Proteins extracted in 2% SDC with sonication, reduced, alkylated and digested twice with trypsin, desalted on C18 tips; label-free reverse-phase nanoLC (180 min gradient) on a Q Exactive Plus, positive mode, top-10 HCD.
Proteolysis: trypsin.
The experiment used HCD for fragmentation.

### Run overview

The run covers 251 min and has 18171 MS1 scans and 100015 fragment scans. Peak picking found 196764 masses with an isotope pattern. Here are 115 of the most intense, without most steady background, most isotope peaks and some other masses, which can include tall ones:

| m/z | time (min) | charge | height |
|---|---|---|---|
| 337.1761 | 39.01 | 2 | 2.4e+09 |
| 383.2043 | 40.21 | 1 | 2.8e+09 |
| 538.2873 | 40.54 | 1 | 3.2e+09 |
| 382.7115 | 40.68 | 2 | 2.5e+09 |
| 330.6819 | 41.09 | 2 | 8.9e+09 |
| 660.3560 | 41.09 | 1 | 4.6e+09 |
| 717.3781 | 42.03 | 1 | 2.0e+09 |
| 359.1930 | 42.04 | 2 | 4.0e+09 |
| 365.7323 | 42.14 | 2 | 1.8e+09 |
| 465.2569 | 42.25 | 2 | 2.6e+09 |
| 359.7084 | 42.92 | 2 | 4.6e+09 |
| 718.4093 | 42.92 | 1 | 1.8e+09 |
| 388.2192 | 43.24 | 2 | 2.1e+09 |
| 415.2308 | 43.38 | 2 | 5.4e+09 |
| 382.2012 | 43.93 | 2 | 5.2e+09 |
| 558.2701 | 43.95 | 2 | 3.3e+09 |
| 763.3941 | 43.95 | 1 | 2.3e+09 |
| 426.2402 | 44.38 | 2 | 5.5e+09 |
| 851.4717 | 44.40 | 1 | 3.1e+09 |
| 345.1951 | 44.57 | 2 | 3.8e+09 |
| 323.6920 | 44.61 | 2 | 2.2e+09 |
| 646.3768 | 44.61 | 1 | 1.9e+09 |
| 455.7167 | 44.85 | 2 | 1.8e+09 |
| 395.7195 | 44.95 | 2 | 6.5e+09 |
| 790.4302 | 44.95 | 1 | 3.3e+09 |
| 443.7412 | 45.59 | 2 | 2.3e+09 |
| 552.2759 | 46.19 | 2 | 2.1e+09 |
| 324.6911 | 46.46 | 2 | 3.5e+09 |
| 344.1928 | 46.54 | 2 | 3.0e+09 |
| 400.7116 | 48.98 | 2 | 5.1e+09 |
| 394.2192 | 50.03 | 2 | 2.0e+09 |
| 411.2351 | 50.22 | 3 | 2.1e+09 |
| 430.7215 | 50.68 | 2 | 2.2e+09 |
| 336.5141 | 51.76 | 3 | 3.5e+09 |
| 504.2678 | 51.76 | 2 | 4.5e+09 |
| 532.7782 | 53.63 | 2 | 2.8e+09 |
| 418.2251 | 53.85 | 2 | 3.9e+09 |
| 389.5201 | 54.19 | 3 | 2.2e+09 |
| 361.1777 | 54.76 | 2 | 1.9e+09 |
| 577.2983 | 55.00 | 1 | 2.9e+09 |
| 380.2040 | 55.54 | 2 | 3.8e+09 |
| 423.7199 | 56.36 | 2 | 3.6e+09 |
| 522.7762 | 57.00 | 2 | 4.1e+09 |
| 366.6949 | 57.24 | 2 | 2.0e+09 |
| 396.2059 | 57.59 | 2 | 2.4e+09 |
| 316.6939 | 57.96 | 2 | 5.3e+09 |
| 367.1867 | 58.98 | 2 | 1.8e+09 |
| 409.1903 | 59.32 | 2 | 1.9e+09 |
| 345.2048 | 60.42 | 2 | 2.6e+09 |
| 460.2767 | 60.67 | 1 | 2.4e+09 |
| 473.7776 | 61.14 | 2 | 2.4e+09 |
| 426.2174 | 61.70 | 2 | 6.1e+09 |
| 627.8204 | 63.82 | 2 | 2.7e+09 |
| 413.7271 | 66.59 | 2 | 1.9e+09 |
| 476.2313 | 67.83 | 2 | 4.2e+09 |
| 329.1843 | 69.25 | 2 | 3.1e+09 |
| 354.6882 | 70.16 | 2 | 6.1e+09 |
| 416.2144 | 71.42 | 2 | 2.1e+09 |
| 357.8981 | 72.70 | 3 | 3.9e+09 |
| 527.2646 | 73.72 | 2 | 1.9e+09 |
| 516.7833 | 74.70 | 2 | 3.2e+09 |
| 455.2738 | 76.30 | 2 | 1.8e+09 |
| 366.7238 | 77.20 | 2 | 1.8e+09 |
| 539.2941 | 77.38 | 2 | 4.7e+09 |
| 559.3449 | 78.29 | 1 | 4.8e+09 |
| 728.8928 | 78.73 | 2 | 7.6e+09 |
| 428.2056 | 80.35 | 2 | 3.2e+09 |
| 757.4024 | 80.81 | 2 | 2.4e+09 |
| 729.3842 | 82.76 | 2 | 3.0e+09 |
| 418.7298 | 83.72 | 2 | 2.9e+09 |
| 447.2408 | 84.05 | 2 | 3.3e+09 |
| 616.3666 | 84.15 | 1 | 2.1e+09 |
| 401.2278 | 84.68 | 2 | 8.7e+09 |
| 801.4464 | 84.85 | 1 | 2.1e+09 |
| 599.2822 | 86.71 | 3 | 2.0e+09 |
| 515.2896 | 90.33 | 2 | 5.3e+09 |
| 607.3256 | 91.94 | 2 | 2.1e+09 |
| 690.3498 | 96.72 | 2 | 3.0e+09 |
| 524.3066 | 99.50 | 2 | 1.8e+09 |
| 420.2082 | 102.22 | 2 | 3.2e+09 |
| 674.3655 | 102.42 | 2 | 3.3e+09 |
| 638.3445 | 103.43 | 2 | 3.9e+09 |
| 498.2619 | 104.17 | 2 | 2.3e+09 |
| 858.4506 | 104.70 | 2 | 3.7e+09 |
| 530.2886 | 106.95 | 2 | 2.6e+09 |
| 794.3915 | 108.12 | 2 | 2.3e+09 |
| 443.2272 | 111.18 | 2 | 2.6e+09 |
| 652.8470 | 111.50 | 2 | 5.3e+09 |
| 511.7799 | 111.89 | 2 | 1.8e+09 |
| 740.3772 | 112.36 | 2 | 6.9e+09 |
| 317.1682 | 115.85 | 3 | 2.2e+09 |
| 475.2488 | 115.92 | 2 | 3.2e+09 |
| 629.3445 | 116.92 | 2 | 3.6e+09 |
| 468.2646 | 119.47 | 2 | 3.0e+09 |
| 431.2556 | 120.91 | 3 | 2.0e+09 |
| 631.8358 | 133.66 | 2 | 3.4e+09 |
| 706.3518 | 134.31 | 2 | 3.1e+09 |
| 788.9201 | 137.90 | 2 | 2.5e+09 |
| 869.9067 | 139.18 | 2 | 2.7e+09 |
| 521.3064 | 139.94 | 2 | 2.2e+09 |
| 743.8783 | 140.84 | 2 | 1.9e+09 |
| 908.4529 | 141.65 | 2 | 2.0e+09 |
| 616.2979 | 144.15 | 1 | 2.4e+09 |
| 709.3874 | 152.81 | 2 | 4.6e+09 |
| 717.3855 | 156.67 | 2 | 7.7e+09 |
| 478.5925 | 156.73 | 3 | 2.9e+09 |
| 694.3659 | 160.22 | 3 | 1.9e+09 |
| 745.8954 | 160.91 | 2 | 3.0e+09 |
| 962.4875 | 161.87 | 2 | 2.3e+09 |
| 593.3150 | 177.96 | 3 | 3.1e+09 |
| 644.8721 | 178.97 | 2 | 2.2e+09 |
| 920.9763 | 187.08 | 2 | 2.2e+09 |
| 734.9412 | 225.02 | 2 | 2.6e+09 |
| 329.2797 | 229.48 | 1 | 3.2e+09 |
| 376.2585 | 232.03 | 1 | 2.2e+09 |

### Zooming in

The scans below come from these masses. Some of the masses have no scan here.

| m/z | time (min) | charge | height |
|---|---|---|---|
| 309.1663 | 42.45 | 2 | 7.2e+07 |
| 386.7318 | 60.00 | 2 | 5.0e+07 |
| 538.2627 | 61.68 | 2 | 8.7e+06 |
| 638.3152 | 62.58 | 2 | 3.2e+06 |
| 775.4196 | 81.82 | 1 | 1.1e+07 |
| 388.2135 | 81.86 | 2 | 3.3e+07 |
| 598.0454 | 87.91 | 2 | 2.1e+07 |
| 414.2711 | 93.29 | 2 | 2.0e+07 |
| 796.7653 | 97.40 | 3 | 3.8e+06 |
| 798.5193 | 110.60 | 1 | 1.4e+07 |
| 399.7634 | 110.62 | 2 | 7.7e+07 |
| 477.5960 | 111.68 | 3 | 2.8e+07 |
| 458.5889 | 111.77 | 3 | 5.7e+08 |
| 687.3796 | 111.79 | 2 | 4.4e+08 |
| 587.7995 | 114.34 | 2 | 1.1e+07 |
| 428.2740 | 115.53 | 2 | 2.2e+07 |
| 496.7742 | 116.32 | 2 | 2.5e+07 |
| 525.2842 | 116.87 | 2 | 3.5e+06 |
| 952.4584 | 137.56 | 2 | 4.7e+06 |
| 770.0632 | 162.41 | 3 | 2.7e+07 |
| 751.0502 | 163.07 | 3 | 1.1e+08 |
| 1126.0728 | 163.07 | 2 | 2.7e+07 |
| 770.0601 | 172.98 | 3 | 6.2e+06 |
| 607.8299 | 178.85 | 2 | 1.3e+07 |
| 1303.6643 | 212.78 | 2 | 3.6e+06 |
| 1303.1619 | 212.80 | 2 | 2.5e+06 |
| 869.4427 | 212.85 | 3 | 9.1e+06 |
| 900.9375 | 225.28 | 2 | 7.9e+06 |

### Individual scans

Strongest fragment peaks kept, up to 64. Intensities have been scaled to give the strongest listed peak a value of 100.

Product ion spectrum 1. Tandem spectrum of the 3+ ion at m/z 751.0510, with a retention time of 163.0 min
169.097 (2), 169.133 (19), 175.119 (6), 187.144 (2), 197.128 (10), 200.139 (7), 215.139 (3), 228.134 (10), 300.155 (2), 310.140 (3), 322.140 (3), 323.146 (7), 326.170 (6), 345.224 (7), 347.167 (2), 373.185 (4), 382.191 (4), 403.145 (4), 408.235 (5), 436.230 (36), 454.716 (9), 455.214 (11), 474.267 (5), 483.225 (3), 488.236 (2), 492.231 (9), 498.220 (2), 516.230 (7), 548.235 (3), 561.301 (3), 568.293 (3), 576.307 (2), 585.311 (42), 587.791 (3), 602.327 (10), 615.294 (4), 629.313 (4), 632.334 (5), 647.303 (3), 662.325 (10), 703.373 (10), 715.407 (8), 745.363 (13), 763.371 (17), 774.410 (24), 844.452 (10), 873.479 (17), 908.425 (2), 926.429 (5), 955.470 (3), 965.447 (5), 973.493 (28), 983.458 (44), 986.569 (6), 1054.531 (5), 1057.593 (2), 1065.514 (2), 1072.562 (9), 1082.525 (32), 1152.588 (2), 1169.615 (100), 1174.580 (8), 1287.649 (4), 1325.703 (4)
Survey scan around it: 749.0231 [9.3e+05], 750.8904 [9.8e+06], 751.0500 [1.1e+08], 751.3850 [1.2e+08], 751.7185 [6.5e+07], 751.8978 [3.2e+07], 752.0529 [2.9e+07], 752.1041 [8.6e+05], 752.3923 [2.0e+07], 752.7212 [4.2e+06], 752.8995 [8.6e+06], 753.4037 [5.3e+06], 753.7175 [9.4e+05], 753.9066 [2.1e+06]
Ion assignments: 169.133: internal VP-CO; 175.119: y1; 197.128: internal VP; 300.155: internal EGI; 322.140: internal TYG; 323.146: b4; 326.170: internal PVE; 345.224: y3; 373.185: b8-H2O++; 382.191: b8++; 408.235: a5; 436.230: b5; 454.716: b9-H2O++; 455.214: internal PVEE; 474.267: y4; 483.225: b10-H2O++; 492.231: b10++; 548.235: internal PETYG; 576.307: y10-H2O++; 585.311: y10++; 602.327: y5; 647.303: internal PETYGV; 662.325: b7; 715.407: y6; 763.371: b8; 844.452: y7; 908.425: b9-H2O; 926.429: b9; 965.447: b10-H2O; 973.493: y8; 983.458: b10; 1054.531: a11; 1072.562: y9; 1082.525: b11; 1152.588: y10-NH3; 1169.615: y10; 1325.703: y12
Leading candidate: HGGAIPETYGVPVEEIQEGIR, probability 0.99

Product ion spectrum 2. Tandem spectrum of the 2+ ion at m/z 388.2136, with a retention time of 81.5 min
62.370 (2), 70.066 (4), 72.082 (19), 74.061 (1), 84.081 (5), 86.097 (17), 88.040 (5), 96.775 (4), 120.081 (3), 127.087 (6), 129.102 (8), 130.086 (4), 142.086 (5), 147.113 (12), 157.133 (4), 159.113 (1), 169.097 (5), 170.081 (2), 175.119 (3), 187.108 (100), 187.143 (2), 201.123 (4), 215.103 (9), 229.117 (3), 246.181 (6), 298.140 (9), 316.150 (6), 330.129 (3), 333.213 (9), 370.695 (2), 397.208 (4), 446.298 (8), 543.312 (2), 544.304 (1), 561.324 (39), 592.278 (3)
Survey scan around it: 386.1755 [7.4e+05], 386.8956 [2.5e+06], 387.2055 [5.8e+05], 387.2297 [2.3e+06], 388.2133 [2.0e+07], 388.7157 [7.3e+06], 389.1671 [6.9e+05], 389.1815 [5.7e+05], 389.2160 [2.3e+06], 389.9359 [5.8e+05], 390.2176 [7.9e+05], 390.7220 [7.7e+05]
Ion assignments: 72.082: immonium V; 84.081: immonium K-NH3; 86.097: immonium L/I; 88.040: a1; 129.102: y1-H2O; 130.086: y1-NH3; 147.113: y1; 187.108: a2; 201.123: internal LS; 215.103: b2; 229.117: internal DL; 246.181: y2; 298.140: internal DLS-H2O; 316.150: internal DLS; 330.129: b3; 333.213: y3; 446.298: y4; 543.312: y5-H2O; 561.324: y5
Leading candidate: DVDLSVK, probability 0.99

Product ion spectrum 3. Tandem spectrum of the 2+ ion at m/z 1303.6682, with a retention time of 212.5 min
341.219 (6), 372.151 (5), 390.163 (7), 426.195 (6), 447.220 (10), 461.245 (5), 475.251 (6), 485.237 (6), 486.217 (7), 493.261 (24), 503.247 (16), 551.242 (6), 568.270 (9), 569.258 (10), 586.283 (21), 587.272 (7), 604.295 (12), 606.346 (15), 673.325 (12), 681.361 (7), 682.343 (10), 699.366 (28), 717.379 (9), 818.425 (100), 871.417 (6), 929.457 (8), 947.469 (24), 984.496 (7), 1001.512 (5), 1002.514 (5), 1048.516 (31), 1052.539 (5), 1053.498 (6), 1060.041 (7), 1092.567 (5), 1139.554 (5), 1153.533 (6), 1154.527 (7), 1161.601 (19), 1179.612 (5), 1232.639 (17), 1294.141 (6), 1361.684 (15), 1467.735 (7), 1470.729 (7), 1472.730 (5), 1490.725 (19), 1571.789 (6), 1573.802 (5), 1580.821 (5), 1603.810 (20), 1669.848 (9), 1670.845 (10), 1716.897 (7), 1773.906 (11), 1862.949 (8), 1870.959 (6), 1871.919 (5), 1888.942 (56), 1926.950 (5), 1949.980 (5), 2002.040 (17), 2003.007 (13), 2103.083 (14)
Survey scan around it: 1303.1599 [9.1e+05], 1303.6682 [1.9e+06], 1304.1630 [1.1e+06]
Ion assignments: 372.151: b4-H2O; 390.163: b4; 475.251: y5-H2O; 485.237: b5-H2O; 486.217: b5-NH3; 493.261: y5; 503.247: b5; 586.283: b6-H2O; 587.272: b6-NH3; 604.295: b6; 606.346: y6; 699.366: b7-H2O; 717.379: b7; 818.425: y8; 871.417: b9-H2O; 929.457: y9-H2O; 947.469: y9; 984.496: b10-H2O; 1001.512: y19++; 1002.514: b10; 1048.516: y10; 1161.601: y11; 1232.639: y12; 1361.684: y13; 1490.725: y14; 1603.810: y15; 1716.897: y16; 1773.906: y17; 1871.919: y18-NH3; 1888.942: y18; 2002.040: y19; 2103.083: y20
Leading candidate: SSTNLTIN(+0.98)GLLEEALTEPDIGTTSK selected as M+1, probability 0.90

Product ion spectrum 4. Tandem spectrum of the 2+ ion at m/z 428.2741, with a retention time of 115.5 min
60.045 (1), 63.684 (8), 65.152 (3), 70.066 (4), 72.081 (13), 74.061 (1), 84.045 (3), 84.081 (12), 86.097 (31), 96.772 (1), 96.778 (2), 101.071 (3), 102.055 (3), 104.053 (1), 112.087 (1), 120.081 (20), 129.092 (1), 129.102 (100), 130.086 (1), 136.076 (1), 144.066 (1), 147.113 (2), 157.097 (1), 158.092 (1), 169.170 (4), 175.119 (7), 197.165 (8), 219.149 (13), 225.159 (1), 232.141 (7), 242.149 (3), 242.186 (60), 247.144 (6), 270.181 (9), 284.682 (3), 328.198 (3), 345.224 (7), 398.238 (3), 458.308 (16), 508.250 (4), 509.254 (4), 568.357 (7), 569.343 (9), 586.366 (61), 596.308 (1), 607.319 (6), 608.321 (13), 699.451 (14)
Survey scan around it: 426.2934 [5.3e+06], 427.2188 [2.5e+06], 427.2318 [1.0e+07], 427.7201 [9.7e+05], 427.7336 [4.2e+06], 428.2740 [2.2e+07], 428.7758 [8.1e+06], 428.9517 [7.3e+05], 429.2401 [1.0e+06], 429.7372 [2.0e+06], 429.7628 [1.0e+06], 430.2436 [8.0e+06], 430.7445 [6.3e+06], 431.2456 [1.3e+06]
Ion assignments: 72.081: immonium V; 84.045: immonium Q-NH3; 86.097: immonium L/I; 101.071: immonium Q; 112.087: immonium R-NH3; 129.102: a1; 157.097: b1; 158.092: y1-NH3; 175.119: y1; 232.141: y2; 242.149: internal IQ; 242.186: a2; 270.181: b2; 328.198: y3-NH3; 345.224: y3; 398.238: b3; 458.308: y4; 569.343: y5-NH3; 586.366: y5; 699.451: y6
Leading candidate: (+57.02)-VIQILGR, probability 0.85

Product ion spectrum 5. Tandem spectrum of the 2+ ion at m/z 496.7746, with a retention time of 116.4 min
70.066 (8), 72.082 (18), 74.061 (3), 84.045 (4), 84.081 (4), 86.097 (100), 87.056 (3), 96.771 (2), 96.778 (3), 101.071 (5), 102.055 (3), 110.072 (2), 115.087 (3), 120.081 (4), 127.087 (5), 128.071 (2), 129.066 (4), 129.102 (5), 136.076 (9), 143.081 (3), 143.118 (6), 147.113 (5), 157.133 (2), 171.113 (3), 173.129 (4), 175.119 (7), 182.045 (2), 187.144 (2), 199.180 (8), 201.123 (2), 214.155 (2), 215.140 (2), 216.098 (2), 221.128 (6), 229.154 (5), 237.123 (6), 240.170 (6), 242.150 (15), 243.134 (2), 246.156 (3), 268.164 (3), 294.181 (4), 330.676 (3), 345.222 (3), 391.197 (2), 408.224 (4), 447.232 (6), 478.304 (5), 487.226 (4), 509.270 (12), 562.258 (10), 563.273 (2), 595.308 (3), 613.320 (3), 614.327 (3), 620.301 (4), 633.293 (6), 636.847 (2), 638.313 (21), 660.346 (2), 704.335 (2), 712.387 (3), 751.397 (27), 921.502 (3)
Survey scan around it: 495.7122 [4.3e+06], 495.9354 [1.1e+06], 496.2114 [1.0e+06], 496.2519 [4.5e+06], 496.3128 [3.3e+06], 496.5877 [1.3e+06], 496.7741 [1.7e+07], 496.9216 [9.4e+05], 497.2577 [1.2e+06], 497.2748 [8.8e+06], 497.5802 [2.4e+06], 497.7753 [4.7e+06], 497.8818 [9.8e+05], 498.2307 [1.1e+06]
Ion assignments: 74.061: immonium T; 84.045: immonium E-H2O; 84.081: immonium K-NH3; 86.097: immonium L/I; 87.056: immonium N; 101.071: a2; 102.055: immonium E; 120.081: immonium F; 129.066: b2; 129.102: y1-H2O; 143.118: internal GI-CO; 147.113: y1; 171.113: internal GI; 214.155: a3; 215.140: internal LE-CO; 216.098: internal TN; 242.150: b3; 243.134: internal LE; 294.181: y2; 391.197: y3-NH3; 408.224: y3; 509.270: y4; 620.301: y5-H2O; 638.313: y5; 751.397: y6; 921.502: y8
Leading candidate: AGILETNFK, probability 0.99
Probable co-eluting peptide: TPLTEAVAAADSQGR (3+), giving 175.119: y1; 447.232: y4; 562.258: y5; 613.320: b6; 633.293: y6; 704.335: y7; 712.387: b7

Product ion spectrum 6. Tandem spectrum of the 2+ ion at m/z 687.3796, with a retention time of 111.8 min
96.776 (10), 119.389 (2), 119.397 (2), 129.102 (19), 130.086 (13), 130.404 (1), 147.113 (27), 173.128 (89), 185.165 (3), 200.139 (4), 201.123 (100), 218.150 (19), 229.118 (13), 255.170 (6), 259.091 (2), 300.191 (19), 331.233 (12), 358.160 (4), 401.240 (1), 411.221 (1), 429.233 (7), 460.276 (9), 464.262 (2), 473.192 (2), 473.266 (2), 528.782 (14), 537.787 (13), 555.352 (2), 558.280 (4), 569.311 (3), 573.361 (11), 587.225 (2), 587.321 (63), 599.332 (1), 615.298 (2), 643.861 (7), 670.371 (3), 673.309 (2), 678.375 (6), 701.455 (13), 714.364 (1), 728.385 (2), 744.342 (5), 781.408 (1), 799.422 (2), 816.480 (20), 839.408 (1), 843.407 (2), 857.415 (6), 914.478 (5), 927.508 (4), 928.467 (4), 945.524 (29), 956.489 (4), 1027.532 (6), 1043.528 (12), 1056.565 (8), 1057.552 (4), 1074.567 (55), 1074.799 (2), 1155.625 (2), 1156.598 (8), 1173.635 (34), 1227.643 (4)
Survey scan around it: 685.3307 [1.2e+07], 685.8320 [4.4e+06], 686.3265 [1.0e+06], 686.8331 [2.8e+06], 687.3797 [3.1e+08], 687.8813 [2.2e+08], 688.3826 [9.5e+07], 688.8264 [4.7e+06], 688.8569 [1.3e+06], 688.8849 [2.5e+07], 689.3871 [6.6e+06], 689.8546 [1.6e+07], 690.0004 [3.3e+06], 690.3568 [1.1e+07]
Ion assignments: 129.102: y1-H2O; 130.086: y1-NH3; 147.113: y1; 173.128: a2; 200.139: y2-H2O; 201.123: b2; 218.150: y2; 229.118: internal VE; 259.091: internal EE; 300.191: b3; 331.233: y3; 358.160: internal VEE; 401.240: a4; 411.221: b4-H2O; 429.233: b4; 460.276: y4; 464.262: y8-H2O++; 473.266: y8++; 528.782: y9-H2O++; 537.787: y9++; 555.352: y5-H2O; 558.280: b5; 573.361: y5; 587.321: y10++; 643.861: y11++; 673.309: b6; 678.375: p-H2O++; 701.455: y6; 816.480: y7; 914.478: b8; 927.508: y8-H2O; 945.524: y8; 1043.528: b9; 1056.565: y9-H2O; 1074.567: y9; 1155.625: y10-H2O; 1156.598: b10; 1173.635: y10; 1227.643: b11
Leading candidate: SLVEEDKLELAK, probability 0.99

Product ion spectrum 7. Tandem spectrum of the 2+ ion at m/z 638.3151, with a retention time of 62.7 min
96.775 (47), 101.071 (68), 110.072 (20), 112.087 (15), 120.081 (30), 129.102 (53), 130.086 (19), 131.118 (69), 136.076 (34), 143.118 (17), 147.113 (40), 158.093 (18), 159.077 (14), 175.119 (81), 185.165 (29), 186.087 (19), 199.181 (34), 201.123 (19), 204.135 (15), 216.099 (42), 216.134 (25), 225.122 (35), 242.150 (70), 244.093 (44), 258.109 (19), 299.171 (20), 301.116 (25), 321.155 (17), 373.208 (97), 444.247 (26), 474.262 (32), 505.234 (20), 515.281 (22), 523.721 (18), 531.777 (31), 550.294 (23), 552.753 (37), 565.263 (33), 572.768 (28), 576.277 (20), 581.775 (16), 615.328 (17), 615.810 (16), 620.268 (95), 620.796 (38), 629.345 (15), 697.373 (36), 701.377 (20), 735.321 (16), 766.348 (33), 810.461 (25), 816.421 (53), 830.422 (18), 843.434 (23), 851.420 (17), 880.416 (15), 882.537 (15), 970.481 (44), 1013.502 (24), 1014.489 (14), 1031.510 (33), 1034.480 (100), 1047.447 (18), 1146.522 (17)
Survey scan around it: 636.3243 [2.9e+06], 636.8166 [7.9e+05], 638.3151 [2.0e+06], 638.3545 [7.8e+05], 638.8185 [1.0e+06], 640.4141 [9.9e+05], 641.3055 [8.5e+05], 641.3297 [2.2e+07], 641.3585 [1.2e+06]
Ion assignments: 101.071: immonium Q; 129.102: y1-H2O; 130.086: y1-NH3; 147.113: y1; 225.122: b2-NH3; 242.150: b2; 299.171: b3; 373.208: y3; 444.247: y4; 515.281: y5; 572.768: y11-H2O++; 581.775: y11++; 701.377: y7; 830.422: y8; 970.481: y10-CH4SO; 1034.480: y10
Leading candidate: LQGM(+15.99)ESVAAPEK, probability 0.99

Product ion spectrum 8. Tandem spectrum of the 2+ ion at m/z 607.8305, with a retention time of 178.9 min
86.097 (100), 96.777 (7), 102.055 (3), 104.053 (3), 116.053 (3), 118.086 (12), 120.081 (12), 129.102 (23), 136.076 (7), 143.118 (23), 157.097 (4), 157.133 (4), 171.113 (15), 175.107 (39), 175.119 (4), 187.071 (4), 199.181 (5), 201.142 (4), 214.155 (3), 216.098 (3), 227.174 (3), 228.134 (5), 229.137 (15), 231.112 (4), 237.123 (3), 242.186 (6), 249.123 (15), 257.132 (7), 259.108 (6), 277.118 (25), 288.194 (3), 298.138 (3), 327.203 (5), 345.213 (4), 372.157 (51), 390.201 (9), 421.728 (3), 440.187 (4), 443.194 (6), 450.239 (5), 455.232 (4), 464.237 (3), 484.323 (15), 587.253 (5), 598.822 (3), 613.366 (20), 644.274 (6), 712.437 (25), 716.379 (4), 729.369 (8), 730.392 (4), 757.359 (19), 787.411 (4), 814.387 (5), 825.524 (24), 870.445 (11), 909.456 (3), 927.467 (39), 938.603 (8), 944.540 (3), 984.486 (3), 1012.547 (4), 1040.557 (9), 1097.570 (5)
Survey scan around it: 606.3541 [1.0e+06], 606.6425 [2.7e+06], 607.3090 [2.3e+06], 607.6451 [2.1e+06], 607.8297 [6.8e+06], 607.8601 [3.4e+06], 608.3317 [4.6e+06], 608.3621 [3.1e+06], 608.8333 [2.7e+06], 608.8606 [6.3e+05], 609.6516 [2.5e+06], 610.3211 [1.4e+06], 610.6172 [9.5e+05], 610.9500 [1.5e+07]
Ion assignments: 86.097: immonium L/I; 118.086: y1; 120.081: immonium F; 143.118: internal GL-CO; 157.097: y2-H2O; 171.113: internal GL; 175.107: y2; 199.181: internal LI-CO; 216.098: b2; 227.174: internal LI; 228.134: internal GLG; 288.194: y3; 327.203: y4-H2O; 345.213: y4; 440.187: b4; 455.232: b9-H2O++; 464.237: b9++; 587.253: b5; 598.822: p-H2O++; 644.274: b6; 729.369: a7; 757.359: b7; 870.445: b8; 909.456: b9-H2O; 927.467: b9; 1040.557: b10; 1097.570: b11
Leading candidate: SQSHFGLIGLGV, probability 0.99

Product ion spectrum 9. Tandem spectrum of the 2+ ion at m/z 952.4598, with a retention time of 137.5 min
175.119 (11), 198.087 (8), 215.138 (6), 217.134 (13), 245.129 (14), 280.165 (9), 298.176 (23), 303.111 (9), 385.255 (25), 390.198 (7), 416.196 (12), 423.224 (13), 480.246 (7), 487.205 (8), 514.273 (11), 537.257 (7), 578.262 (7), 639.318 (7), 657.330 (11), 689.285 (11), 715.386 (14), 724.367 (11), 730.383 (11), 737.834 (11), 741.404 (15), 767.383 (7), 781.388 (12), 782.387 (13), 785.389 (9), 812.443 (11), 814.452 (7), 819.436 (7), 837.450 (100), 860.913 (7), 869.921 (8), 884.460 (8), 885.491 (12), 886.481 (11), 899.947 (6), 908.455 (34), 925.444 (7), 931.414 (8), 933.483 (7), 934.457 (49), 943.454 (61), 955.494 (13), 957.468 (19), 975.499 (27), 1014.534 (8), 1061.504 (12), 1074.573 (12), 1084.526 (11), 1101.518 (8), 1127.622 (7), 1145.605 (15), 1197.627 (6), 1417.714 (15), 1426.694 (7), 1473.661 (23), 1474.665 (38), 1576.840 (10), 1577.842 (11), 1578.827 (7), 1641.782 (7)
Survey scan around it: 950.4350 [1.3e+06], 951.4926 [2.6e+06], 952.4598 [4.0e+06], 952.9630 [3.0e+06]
Ion assignments: 175.119: y1; 487.205: b4; 514.273: y5; 724.367: y8-NH3; 741.404: y8; 812.443: y9; 943.454: p-H2O++; 975.499: y10; 1074.573: y11; 1145.605: y12; 1417.714: y15
Leading candidate: EDELGSQAVYAGAVGQGPR, probability 0.90

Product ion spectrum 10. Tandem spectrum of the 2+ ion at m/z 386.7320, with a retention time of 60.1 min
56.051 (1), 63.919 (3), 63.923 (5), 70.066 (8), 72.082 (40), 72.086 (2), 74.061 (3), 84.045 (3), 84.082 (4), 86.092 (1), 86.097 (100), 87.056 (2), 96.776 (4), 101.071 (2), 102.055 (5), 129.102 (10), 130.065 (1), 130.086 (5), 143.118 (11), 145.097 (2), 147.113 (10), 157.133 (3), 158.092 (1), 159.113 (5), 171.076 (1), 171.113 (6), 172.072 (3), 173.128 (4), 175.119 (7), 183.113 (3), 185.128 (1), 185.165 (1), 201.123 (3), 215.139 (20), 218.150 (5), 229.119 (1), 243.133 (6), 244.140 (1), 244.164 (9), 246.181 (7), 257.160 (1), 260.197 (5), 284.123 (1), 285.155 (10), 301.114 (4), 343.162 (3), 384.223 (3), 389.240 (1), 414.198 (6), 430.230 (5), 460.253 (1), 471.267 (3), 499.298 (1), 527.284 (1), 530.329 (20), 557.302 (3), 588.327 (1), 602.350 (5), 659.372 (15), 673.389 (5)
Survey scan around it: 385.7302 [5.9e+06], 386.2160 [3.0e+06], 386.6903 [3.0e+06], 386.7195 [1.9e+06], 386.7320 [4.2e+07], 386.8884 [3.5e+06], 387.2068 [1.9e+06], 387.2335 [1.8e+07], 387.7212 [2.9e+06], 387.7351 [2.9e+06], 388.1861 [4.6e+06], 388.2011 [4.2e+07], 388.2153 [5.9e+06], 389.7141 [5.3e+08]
Ion assignments: 72.082: immonium V; 84.045: immonium E-H2O; 84.082: immonium K-NH3; 86.097: immonium L/I; 87.056: immonium N; 102.055: immonium E; 129.102: y1-H2O; 130.086: y1-NH3; 147.113: y1; 172.072: internal GN; 215.139: a2; 243.133: b2; 246.181: y2; 285.155: internal GNI; 301.114: internal EGN; 384.223: internal GNIV; 414.198: b4; 527.284: b5; 530.329: y5; 659.372: y6
Leading candidate: LEGNIVK, probability 0.80 / LEGNLVK, probability 0.10
The sequence fits with Ile and with Leu.

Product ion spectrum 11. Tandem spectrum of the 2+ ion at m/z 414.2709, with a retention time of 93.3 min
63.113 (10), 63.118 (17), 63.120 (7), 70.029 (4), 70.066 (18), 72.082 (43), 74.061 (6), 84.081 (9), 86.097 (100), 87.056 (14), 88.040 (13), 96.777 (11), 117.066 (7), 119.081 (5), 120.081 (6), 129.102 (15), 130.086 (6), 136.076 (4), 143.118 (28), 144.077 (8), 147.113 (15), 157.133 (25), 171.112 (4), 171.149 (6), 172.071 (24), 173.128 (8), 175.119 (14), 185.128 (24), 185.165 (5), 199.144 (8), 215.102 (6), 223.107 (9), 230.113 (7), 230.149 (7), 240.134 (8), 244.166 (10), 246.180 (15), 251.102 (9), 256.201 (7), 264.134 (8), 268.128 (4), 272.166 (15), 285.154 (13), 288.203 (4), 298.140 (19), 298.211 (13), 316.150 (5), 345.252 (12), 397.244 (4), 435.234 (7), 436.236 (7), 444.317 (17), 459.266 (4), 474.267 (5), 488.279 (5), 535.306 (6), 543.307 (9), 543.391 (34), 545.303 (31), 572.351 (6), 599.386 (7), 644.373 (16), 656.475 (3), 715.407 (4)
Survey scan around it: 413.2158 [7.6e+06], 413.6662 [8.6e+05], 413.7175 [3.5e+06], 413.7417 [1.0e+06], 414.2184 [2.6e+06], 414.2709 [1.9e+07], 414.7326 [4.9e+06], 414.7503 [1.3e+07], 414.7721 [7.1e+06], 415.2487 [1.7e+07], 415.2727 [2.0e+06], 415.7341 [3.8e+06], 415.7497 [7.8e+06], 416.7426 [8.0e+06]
Ion assignments: 72.082: immonium V; 84.081: immonium K-NH3; 86.097: immonium L/I; 87.056: a1; 129.102: y1-H2O; 130.086: y1-NH3; 144.077: a2; 147.113: y1; 172.071: b2; 246.180: y2; 268.128: b3-NH3; 285.154: b3; 298.211: internal VVV; 345.252: y3; 444.317: y4; 543.391: y5; 656.475: y6
Leading candidate: NGIVVVVK, probability 0.99

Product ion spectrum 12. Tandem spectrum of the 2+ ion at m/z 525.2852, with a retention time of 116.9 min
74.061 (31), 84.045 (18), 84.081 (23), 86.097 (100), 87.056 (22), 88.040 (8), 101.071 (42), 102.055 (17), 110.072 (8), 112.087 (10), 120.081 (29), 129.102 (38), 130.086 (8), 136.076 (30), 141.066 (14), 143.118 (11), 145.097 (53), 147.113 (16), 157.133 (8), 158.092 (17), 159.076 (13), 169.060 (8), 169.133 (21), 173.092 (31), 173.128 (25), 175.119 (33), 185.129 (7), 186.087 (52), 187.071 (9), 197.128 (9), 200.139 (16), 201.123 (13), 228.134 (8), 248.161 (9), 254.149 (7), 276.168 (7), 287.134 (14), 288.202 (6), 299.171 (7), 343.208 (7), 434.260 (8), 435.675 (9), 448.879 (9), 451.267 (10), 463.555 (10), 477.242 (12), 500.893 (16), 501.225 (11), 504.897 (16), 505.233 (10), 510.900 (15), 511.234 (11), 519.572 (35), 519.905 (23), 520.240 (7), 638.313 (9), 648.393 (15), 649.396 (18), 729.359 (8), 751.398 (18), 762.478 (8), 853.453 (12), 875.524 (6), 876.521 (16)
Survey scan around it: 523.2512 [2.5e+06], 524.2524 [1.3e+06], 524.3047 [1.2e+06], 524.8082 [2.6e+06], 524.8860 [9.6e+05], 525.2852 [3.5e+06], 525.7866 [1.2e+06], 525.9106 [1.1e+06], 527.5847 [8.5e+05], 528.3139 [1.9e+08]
Relative to scan 5, the neutral mass is about 57.02 Da heavier. The peaks in common include that scan's y1, y5 and y6. Shifted by that mass: that scan's b2 to 186.087, b3 to 299.171.
Ion assignments: 74.061: immonium T; 84.045: immonium E-H2O; 84.081: immonium K-NH3; 86.097: immonium L/I; 87.056: immonium N; 101.071: a1; 102.055: immonium E; 120.081: immonium F; 129.102: y1-H2O; 130.086: y1-NH3; 147.113: y1; 158.092: a2; 186.087: b2; 299.171: b3; 638.313: y5; 751.398: y6
Leading candidate: (+57.02)-AGILETNFK, probability 0.50

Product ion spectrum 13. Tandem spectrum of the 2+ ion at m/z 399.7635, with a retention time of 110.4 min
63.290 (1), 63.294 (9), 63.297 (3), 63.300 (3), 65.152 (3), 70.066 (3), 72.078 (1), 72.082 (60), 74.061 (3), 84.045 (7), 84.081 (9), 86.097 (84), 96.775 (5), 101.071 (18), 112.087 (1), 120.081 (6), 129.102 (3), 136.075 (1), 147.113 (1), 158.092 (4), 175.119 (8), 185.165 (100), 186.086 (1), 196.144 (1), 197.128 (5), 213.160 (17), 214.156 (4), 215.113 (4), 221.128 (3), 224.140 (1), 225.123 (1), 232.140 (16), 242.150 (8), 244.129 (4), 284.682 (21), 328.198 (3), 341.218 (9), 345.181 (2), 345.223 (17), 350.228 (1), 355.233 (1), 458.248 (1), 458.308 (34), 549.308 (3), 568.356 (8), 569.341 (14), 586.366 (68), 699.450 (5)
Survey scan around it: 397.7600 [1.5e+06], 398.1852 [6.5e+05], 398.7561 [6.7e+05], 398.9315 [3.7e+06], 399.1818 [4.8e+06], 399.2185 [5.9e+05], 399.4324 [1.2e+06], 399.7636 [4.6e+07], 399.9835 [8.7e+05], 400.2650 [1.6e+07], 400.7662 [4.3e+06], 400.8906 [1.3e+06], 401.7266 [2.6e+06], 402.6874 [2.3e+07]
Compared with scan 4, this peptide measures about 57.02 Da lighter. The peaks in common include that scan's y1, y2, y3, y4, y5 and y6. Shifted by that mass: scan 4's b2 to 213.160, b3 to 341.218.
Ion assignments: 72.082: immonium V; 84.045: immonium Q-NH3; 86.097: immonium L/I; 101.071: immonium Q; 112.087: immonium R-NH3; 158.092: y1-NH3; 175.119: y1; 185.165: a2; 213.160: b2; 214.156: internal IQ-CO; 215.113: y2-NH3; 232.140: y2; 242.150: internal IQ; 328.198: y3-NH3; 341.218: b3; 345.223: y3; 350.228: y6++; 355.233: internal IQI; 458.308: y4; 569.341: y5-NH3; 586.366: y5; 699.450: y6
Leading candidate: VIQILGR, probability 0.99

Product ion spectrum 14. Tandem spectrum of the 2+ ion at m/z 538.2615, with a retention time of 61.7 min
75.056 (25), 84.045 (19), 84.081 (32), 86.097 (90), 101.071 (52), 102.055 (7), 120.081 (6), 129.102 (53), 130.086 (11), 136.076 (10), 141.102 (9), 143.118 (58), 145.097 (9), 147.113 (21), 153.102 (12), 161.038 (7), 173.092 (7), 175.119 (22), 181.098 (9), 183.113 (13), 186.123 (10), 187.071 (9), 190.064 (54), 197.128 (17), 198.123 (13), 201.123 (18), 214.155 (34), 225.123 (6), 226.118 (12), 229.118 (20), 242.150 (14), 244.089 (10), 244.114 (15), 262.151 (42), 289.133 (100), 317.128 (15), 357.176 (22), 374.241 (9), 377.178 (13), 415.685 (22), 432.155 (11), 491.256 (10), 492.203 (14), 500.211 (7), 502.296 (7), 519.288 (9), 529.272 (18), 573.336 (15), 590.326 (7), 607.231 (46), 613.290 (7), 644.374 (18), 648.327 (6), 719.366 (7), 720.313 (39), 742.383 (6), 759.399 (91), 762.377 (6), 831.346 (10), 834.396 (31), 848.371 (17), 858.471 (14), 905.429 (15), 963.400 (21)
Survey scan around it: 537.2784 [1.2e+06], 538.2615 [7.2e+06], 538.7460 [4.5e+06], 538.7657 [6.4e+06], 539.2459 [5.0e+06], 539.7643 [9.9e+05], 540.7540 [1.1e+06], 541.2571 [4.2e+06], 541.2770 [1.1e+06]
Ion assignments: 84.045: immonium Q-NH3; 84.081: immonium K-NH3; 86.097: immonium L/I; 101.071: immonium Q; 129.102: y1-H2O; 130.086: y1-NH3; 147.113: y1; 190.064: a1; 289.133: a2; 317.128: b2; 357.176: internal VDAA; 374.241: y3; 432.155: b3; 502.296: y4; 573.336: y5; 644.374: y6; 759.399: y7; 858.471: y8
Leading candidate: (+57.02)-C(+57.02)VDAAQNIK, probability 0.70

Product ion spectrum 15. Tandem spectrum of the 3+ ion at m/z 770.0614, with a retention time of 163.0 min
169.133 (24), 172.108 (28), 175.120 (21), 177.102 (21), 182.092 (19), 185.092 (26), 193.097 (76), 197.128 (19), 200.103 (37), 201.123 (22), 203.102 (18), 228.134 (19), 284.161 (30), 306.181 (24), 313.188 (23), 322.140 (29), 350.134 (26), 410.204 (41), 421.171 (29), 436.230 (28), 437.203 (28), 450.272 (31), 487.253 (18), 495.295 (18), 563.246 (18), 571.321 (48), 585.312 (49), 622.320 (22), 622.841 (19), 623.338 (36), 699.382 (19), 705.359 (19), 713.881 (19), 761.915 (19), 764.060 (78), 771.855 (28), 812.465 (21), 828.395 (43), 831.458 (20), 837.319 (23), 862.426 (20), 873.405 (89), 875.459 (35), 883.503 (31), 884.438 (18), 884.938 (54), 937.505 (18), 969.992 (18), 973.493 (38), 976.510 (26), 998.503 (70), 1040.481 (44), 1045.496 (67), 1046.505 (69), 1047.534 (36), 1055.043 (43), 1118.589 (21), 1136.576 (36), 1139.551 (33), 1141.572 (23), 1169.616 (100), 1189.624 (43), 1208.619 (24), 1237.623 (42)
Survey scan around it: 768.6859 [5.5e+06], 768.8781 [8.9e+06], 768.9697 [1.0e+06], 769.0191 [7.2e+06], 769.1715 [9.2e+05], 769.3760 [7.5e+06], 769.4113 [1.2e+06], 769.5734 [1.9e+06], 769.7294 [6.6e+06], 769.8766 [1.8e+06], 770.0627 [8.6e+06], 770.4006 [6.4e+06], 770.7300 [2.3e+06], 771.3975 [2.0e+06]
Ion assignments: 175.120: y1; 436.230: b5; 487.253: y8++; 585.312: y10++; 764.060: p-H2O+++; 973.493: y8; 1040.481: b10; 1139.551: b11; 1169.616: y10
Leading candidate: HGGAIPE(+57.02)TYGVPVEEIQEGIR, probability 0.30 / (+57.02)-HGGAIPETYGVPVEEIQEGIR, probability 0.05
The doubt is over which residue is modified.

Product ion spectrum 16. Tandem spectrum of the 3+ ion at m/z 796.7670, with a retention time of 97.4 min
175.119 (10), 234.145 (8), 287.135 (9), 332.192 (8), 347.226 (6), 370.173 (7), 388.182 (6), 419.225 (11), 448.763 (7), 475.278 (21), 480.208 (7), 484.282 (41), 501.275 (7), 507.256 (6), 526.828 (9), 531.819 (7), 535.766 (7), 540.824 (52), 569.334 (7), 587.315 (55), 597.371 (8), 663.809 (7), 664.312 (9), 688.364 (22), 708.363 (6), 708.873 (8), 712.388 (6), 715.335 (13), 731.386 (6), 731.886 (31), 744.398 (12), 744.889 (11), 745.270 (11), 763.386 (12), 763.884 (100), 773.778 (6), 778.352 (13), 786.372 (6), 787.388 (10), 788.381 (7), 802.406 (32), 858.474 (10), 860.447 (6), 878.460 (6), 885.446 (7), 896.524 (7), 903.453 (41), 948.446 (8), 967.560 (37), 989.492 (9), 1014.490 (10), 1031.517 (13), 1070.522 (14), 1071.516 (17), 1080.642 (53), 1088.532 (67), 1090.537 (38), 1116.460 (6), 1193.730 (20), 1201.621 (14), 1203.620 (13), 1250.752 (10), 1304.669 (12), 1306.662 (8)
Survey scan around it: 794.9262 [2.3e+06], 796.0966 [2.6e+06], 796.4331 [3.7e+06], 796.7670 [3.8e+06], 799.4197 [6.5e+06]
Ion assignments: -
Leading candidate: no peptide assigned

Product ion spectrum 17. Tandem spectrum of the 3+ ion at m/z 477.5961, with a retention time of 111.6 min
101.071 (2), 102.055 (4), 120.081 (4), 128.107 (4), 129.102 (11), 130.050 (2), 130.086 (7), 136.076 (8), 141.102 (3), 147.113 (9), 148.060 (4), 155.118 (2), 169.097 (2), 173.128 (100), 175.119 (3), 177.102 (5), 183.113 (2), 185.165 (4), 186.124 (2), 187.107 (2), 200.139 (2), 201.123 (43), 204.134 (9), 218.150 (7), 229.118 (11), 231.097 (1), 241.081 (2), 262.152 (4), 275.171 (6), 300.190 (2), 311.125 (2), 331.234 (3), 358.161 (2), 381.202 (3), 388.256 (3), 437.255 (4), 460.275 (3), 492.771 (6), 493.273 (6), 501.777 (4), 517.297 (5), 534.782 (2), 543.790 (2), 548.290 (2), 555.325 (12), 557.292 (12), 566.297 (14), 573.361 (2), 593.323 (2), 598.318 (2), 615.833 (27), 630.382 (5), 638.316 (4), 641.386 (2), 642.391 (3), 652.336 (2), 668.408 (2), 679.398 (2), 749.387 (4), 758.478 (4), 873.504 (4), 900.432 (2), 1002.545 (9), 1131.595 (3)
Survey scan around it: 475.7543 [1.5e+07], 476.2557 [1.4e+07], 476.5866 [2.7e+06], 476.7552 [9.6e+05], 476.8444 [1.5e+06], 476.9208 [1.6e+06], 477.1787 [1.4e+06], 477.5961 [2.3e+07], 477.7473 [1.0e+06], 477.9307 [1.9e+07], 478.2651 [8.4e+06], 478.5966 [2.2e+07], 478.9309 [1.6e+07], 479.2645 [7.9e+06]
Compared with scan 6, the neutral mass is about 57.02 Da heavier. The peaks in common include scan 6's b2, b3, y1, y2 and y3. Moved by the same mass: scan 6's y4 to 517.297, y5 to 630.382, y6 to 758.478, y7 to 873.504, y8 to 1002.545.
Ion assignments: 102.055: immonium E; 129.102: y1-H2O; 130.086: y1-NH3; 147.113: y1; 173.128: a2; 183.113: b2-H2O; 200.139: y2-H2O; 201.123: b2; 218.150: y2; 229.118: internal VE; 300.190: b3; 331.234: y3; 358.161: internal VEE; 437.255: y7++; 492.771: y8-H2O++; 493.273: y8-H2O++ isotope; 501.777: y8++; 517.297: y4; 557.292: y9-H2O++; 566.297: y9++; 598.318: b10-H2O++; 615.833: y10++; 630.382: y5; 758.478: y6; 873.504: y7; 1002.545: y8; 1131.595: y9
Leading candidate: SLVEEDKLE(+57.02)LAK, probability 0.55 / SLVEEDK(+57.02)LELAK, probability 0.15
The doubt is over which residue is modified.

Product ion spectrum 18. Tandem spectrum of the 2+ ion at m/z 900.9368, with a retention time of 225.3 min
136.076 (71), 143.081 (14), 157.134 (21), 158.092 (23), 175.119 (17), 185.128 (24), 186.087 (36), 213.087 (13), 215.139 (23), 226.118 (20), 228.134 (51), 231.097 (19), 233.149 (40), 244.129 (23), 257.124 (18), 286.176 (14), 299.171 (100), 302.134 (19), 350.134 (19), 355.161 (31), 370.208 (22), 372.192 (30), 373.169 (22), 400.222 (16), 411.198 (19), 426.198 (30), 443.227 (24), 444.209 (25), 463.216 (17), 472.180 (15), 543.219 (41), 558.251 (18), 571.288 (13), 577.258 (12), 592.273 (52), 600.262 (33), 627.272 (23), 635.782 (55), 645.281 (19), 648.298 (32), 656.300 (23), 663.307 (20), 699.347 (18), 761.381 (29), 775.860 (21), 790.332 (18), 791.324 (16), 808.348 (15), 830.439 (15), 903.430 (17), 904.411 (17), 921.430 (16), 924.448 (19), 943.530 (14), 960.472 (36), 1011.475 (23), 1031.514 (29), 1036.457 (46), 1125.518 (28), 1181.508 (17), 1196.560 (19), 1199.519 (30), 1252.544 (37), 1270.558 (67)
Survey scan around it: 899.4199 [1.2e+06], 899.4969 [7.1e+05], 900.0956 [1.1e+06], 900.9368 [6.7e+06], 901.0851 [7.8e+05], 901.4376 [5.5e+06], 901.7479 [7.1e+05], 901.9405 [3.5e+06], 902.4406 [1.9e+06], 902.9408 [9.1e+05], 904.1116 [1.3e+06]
Ion assignments: 136.076: immonium Y; 143.081: b2; 157.134: internal AI-CO; 158.092: internal AN-CO; 185.128: internal AI; 186.087: internal AN; 213.087: internal TE-H2O; 215.139: y2-H2O; 226.118: b3-H2O; 228.134: internal IN; 231.097: internal TE; 233.149: y2; 244.129: b3; 286.176: y3-H2O; 299.171: internal AIN; 302.134: internal ATE; 350.134: internal DYA; 355.161: b4-H2O; 370.208: internal AINA; 373.169: b4; 400.222: y4-H2O; 426.198: b5-H2O; 444.209: b5; 463.216: internal IDYA; 558.251: b6; 627.272: b7-H2O; 645.281: b7; 790.332: b8-H2O; 791.324: b8-NH3; 808.348: b8; 904.411: b9-NH3; 921.430: b9; 1036.457: b10; 1181.508: b11-H2O; 1199.519: b11; 1252.544: b12-H2O; 1270.558: b12
Leading candidate: AATEANSYIDYAINALT, probability 0.99

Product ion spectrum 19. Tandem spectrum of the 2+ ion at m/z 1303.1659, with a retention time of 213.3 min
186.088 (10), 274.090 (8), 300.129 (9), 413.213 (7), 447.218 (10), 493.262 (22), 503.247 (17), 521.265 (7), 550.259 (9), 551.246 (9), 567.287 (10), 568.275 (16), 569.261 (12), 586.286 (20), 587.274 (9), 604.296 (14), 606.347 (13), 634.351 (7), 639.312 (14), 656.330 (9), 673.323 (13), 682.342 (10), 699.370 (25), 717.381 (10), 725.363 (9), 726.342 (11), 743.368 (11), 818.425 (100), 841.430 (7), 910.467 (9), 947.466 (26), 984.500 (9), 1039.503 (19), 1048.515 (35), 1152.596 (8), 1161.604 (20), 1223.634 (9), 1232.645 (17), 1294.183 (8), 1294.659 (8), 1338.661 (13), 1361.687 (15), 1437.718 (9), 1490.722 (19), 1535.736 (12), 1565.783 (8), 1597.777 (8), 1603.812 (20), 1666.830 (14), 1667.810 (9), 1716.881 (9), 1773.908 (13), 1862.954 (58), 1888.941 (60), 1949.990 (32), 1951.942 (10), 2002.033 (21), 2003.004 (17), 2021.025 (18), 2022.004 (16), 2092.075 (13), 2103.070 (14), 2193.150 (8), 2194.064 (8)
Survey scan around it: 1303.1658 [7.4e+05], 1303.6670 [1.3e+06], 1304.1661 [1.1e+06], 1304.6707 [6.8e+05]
Ion assignments: 493.262: y5; 503.247: b5; 586.286: b6-H2O; 587.274: b6-NH3; 604.296: b6; 606.347: y6; 699.370: b7-H2O; 717.381: b7; 818.425: y8; 947.466: y9; 984.500: b10-H2O; 1048.515: y10; 1161.604: y11; 1232.645: y12; 1294.659: p-NH3++; 1361.687: y13; 1490.722: y14; 1603.812: y15; 1716.881: y16; 1773.908: y17; 1888.941: y18; 2002.033: y19; 2103.070: y20
Leading candidate: SSTNLTIN(+0.98)GLLEEALTEPDIGTTSK, probability 0.99

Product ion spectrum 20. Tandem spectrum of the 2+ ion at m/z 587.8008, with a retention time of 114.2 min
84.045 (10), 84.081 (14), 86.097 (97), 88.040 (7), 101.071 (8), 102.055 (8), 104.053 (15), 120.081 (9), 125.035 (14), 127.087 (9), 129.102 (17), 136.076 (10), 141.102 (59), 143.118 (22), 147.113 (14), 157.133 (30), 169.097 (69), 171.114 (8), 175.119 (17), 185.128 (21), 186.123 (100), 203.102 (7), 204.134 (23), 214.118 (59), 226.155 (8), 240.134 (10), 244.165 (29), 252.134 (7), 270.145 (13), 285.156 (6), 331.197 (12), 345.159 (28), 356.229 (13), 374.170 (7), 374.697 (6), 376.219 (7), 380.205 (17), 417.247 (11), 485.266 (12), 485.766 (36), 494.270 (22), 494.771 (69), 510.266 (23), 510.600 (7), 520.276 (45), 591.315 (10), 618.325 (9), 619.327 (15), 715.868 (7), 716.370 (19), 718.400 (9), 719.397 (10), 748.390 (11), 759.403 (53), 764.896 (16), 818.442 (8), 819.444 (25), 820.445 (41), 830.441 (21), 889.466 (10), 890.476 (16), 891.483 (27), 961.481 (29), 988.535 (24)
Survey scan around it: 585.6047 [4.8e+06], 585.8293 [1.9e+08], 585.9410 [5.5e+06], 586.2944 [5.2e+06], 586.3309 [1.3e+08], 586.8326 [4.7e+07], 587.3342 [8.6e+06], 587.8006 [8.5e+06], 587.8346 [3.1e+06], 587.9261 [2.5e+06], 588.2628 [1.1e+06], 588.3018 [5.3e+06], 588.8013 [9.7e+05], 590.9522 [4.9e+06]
Ion assignments: 84.045: immonium E-H2O; 84.081: immonium K-NH3; 102.055: immonium E; 104.053: immonium M; 120.081: immonium F; 129.102: y1-H2O; 147.113: y1; 186.123: a2; 214.118: b2; 240.134: internal APA; 345.159: b3; 374.170: internal PFE; 380.205: y7++; 520.276: y4; 591.315: y5; 759.403: y7; 830.441: y8; 961.481: y9
Leading candidate: NVMAPAAPFEK, probability 0.99

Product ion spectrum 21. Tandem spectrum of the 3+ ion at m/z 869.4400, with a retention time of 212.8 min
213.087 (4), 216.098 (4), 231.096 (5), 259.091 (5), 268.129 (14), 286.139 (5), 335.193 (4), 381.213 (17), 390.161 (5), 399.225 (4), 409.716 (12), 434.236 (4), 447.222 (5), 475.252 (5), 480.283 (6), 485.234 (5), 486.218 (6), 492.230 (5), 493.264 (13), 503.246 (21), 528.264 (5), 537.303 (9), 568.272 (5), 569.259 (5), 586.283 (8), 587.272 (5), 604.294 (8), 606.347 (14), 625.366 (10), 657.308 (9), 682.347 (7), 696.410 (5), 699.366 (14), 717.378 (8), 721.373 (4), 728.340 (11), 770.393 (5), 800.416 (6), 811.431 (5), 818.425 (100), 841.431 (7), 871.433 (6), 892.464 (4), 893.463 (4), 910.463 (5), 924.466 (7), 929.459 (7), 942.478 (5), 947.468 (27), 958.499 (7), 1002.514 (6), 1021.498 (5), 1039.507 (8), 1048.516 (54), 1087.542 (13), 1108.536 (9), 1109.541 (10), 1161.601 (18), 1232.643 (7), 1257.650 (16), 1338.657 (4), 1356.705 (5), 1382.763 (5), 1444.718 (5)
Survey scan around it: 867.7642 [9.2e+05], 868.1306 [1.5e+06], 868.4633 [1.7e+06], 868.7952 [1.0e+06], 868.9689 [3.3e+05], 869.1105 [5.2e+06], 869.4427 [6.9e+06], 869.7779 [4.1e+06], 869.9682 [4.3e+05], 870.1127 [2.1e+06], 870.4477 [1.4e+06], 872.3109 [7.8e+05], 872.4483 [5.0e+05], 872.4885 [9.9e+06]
Ion assignments: 213.087: internal PD; 216.098: internal TN; 231.096: internal TE; 259.091: internal EE; 286.139: internal IN(+0.98)G; 335.193: y3; 390.161: b4; 399.225: internal IN(+0.98)GL; 409.716: y8++; 475.252: y5-H2O; 485.234: b5-H2O; 486.218: b5-NH3; 493.264: y5; 503.246: b5; 586.283: b6-H2O; 587.272: b6-NH3; 604.294: b6; 606.347: y6; 699.366: b7-H2O; 717.378: b7; 721.373: y7; 800.416: y8-H2O; 818.425: y8; 929.459: y9-H2O; 947.468: y9; 1002.514: b10; 1048.516: y10; 1161.601: y11; 1232.643: y12; 1444.718: b14
Leading candidate: SSTNLTIN(+0.98)GLLEEALTEPDIGTTSK selected as M+1, probability 0.90

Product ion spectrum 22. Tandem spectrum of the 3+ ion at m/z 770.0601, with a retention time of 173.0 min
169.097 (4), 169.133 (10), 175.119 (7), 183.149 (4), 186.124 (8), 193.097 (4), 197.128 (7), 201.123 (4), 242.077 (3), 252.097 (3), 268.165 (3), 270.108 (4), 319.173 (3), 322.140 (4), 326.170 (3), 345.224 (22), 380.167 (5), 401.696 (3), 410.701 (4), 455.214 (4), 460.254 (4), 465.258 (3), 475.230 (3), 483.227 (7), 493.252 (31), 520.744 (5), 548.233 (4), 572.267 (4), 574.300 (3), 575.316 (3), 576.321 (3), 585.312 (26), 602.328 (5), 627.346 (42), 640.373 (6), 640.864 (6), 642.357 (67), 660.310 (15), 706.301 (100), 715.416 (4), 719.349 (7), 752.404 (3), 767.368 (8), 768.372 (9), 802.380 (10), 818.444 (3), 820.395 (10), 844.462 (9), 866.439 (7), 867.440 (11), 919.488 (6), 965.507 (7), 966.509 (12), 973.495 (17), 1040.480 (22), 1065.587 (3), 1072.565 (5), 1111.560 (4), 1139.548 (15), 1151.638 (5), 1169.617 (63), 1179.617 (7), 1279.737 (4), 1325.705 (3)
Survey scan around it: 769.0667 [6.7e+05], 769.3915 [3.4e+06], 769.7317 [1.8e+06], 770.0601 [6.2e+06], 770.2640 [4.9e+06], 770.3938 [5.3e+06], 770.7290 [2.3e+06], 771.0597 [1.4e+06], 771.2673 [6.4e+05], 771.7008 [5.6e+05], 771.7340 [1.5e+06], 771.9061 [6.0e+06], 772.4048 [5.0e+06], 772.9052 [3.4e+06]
Ion assignments: 169.133: internal VP-CO; 175.119: y1; 197.128: internal VP; 322.140: internal TYG; 326.170: internal PVE; 345.224: y3; 380.167: b4; 401.696: b8-H2O++; 410.701: b8++; 455.214: internal PVEE; 465.258: a5; 483.227: b9-H2O++; 493.252: b5; 520.744: b10++; 548.233: internal PETYG; 585.312: y10++; 602.328: y5; 715.416: y6; 719.349: b7; 802.380: b8-H2O; 820.395: b8; 973.495: y8; 1040.480: b10; 1072.565: y9; 1111.560: a11; 1139.548: b11; 1169.617: y10; 1325.705: y12
Leading candidate: (+57.02)-HGGAIPETYGVPVEEIQEGIR, probability 0.45 / H(+57.02)GGAIPETYGVPVEEIQEGIR, probability 0.25
The doubt is over which residue is modified.

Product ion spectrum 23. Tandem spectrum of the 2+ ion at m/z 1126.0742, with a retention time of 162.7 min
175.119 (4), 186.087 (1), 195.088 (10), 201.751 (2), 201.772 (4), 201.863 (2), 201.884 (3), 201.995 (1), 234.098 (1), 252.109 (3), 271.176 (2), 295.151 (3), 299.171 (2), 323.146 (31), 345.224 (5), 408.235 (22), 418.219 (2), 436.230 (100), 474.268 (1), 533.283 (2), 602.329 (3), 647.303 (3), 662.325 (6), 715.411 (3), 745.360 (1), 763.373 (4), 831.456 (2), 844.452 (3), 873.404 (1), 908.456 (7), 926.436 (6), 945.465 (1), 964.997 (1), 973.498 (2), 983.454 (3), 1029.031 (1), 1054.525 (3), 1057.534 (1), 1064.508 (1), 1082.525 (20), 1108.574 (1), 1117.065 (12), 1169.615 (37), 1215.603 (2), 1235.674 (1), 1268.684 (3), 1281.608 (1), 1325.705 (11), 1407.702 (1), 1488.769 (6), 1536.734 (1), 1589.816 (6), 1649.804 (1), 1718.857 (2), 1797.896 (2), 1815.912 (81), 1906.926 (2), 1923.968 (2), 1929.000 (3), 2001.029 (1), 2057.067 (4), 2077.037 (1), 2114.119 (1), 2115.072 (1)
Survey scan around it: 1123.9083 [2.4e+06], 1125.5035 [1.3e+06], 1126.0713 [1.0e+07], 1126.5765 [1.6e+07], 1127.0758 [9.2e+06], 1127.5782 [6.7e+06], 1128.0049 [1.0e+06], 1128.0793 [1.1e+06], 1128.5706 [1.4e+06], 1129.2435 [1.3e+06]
The same neutral mass as scan 1, in a different charge state and at about the same time. Shared peaks include scan 1's y3, y4, y5, y6, y7, y8, y10 and y12.
Ion assignments: 175.119: y1; 186.087: internal GGA; 195.088: b2; 234.098: b3-H2O; 252.109: b3; 271.176: y2-NH3; 295.151: a4; 299.171: internal GGAI; 323.146: b4; 345.224: y3; 408.235: a5; 418.219: b5-H2O; 436.230: b5; 474.268: y4; 533.283: b6; 602.329: y5; 647.303: internal PETYGV; 662.325: b7; 715.411: y6; 745.360: b8-H2O; 763.373: b8; 844.452: y7; 908.456: y16++; 926.436: b9; 964.997: y17++; 973.498: y8; 983.454: b10; 1029.031: y19++; 1054.525: a11; 1057.534: y20++; 1064.508: b11-H2O; 1082.525: b11; 1117.065: p-H2O++; 1169.615: y10; 1268.684: y11; 1325.705: y12; 1407.702: b14; 1488.769: y13; 1536.734: b15; 1589.816: y14; 1649.804: b16; 1718.857: y15; 1797.896: y16-H2O; 1815.912: y16; 1906.926: b18; 1929.000: y17; 2057.067: y19; 2077.037: b20
Leading candidate: HGGAIPETYGVPVEEIQEGIR, probability 0.99

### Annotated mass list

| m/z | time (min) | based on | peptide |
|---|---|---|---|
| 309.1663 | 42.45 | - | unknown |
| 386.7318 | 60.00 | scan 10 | LEGNIVK (I or L uncertain) |
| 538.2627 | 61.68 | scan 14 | (+57.02)-C(+57.02)VDAAQNIK (uncertain) |
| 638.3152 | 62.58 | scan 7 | LQGM(+15.99)ESVAAPEK |
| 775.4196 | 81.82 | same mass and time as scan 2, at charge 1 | DVDLSVK |
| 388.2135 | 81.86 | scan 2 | DVDLSVK |
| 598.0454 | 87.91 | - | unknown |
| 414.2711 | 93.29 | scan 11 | NGIVVVVK |
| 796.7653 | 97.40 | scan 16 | unknown |
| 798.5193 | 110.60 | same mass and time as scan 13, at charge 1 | VIQILGR |
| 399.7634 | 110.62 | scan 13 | VIQILGR |
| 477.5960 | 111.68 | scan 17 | SLVEEDKLE(+57.02)LAK (uncertain) |
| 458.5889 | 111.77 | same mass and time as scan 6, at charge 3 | SLVEEDKLELAK |
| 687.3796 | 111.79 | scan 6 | SLVEEDKLELAK |
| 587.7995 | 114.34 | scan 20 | NVMAPAAPFEK |
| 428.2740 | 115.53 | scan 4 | (+57.02)-VIQILGR |
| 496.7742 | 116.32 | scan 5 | AGILETNFK |
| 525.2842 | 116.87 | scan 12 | (+57.02)-AGILETNFK (uncertain) |
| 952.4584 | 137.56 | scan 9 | EDELGSQAVYAGAVGQGPR |
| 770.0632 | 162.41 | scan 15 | HGGAIPE(+57.02)TYGVPVEEIQEGIR (only a guess) |
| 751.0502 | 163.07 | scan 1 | HGGAIPETYGVPVEEIQEGIR |
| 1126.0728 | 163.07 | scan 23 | HGGAIPETYGVPVEEIQEGIR |
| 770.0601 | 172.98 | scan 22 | (+57.02)-HGGAIPETYGVPVEEIQEGIR (only a guess) |
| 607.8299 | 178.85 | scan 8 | SQSHFGLIGLGV |
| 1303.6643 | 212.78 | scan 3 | SSTNLTIN(+0.98)GLLEEALTEPDIGTTSK selected as M+1 |
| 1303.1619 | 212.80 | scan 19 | SSTNLTIN(+0.98)GLLEEALTEPDIGTTSK |
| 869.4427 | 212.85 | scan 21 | SSTNLTIN(+0.98)GLLEEALTEPDIGTTSK selected as M+1 |
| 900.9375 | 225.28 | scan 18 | AATEANSYIDYAINALT |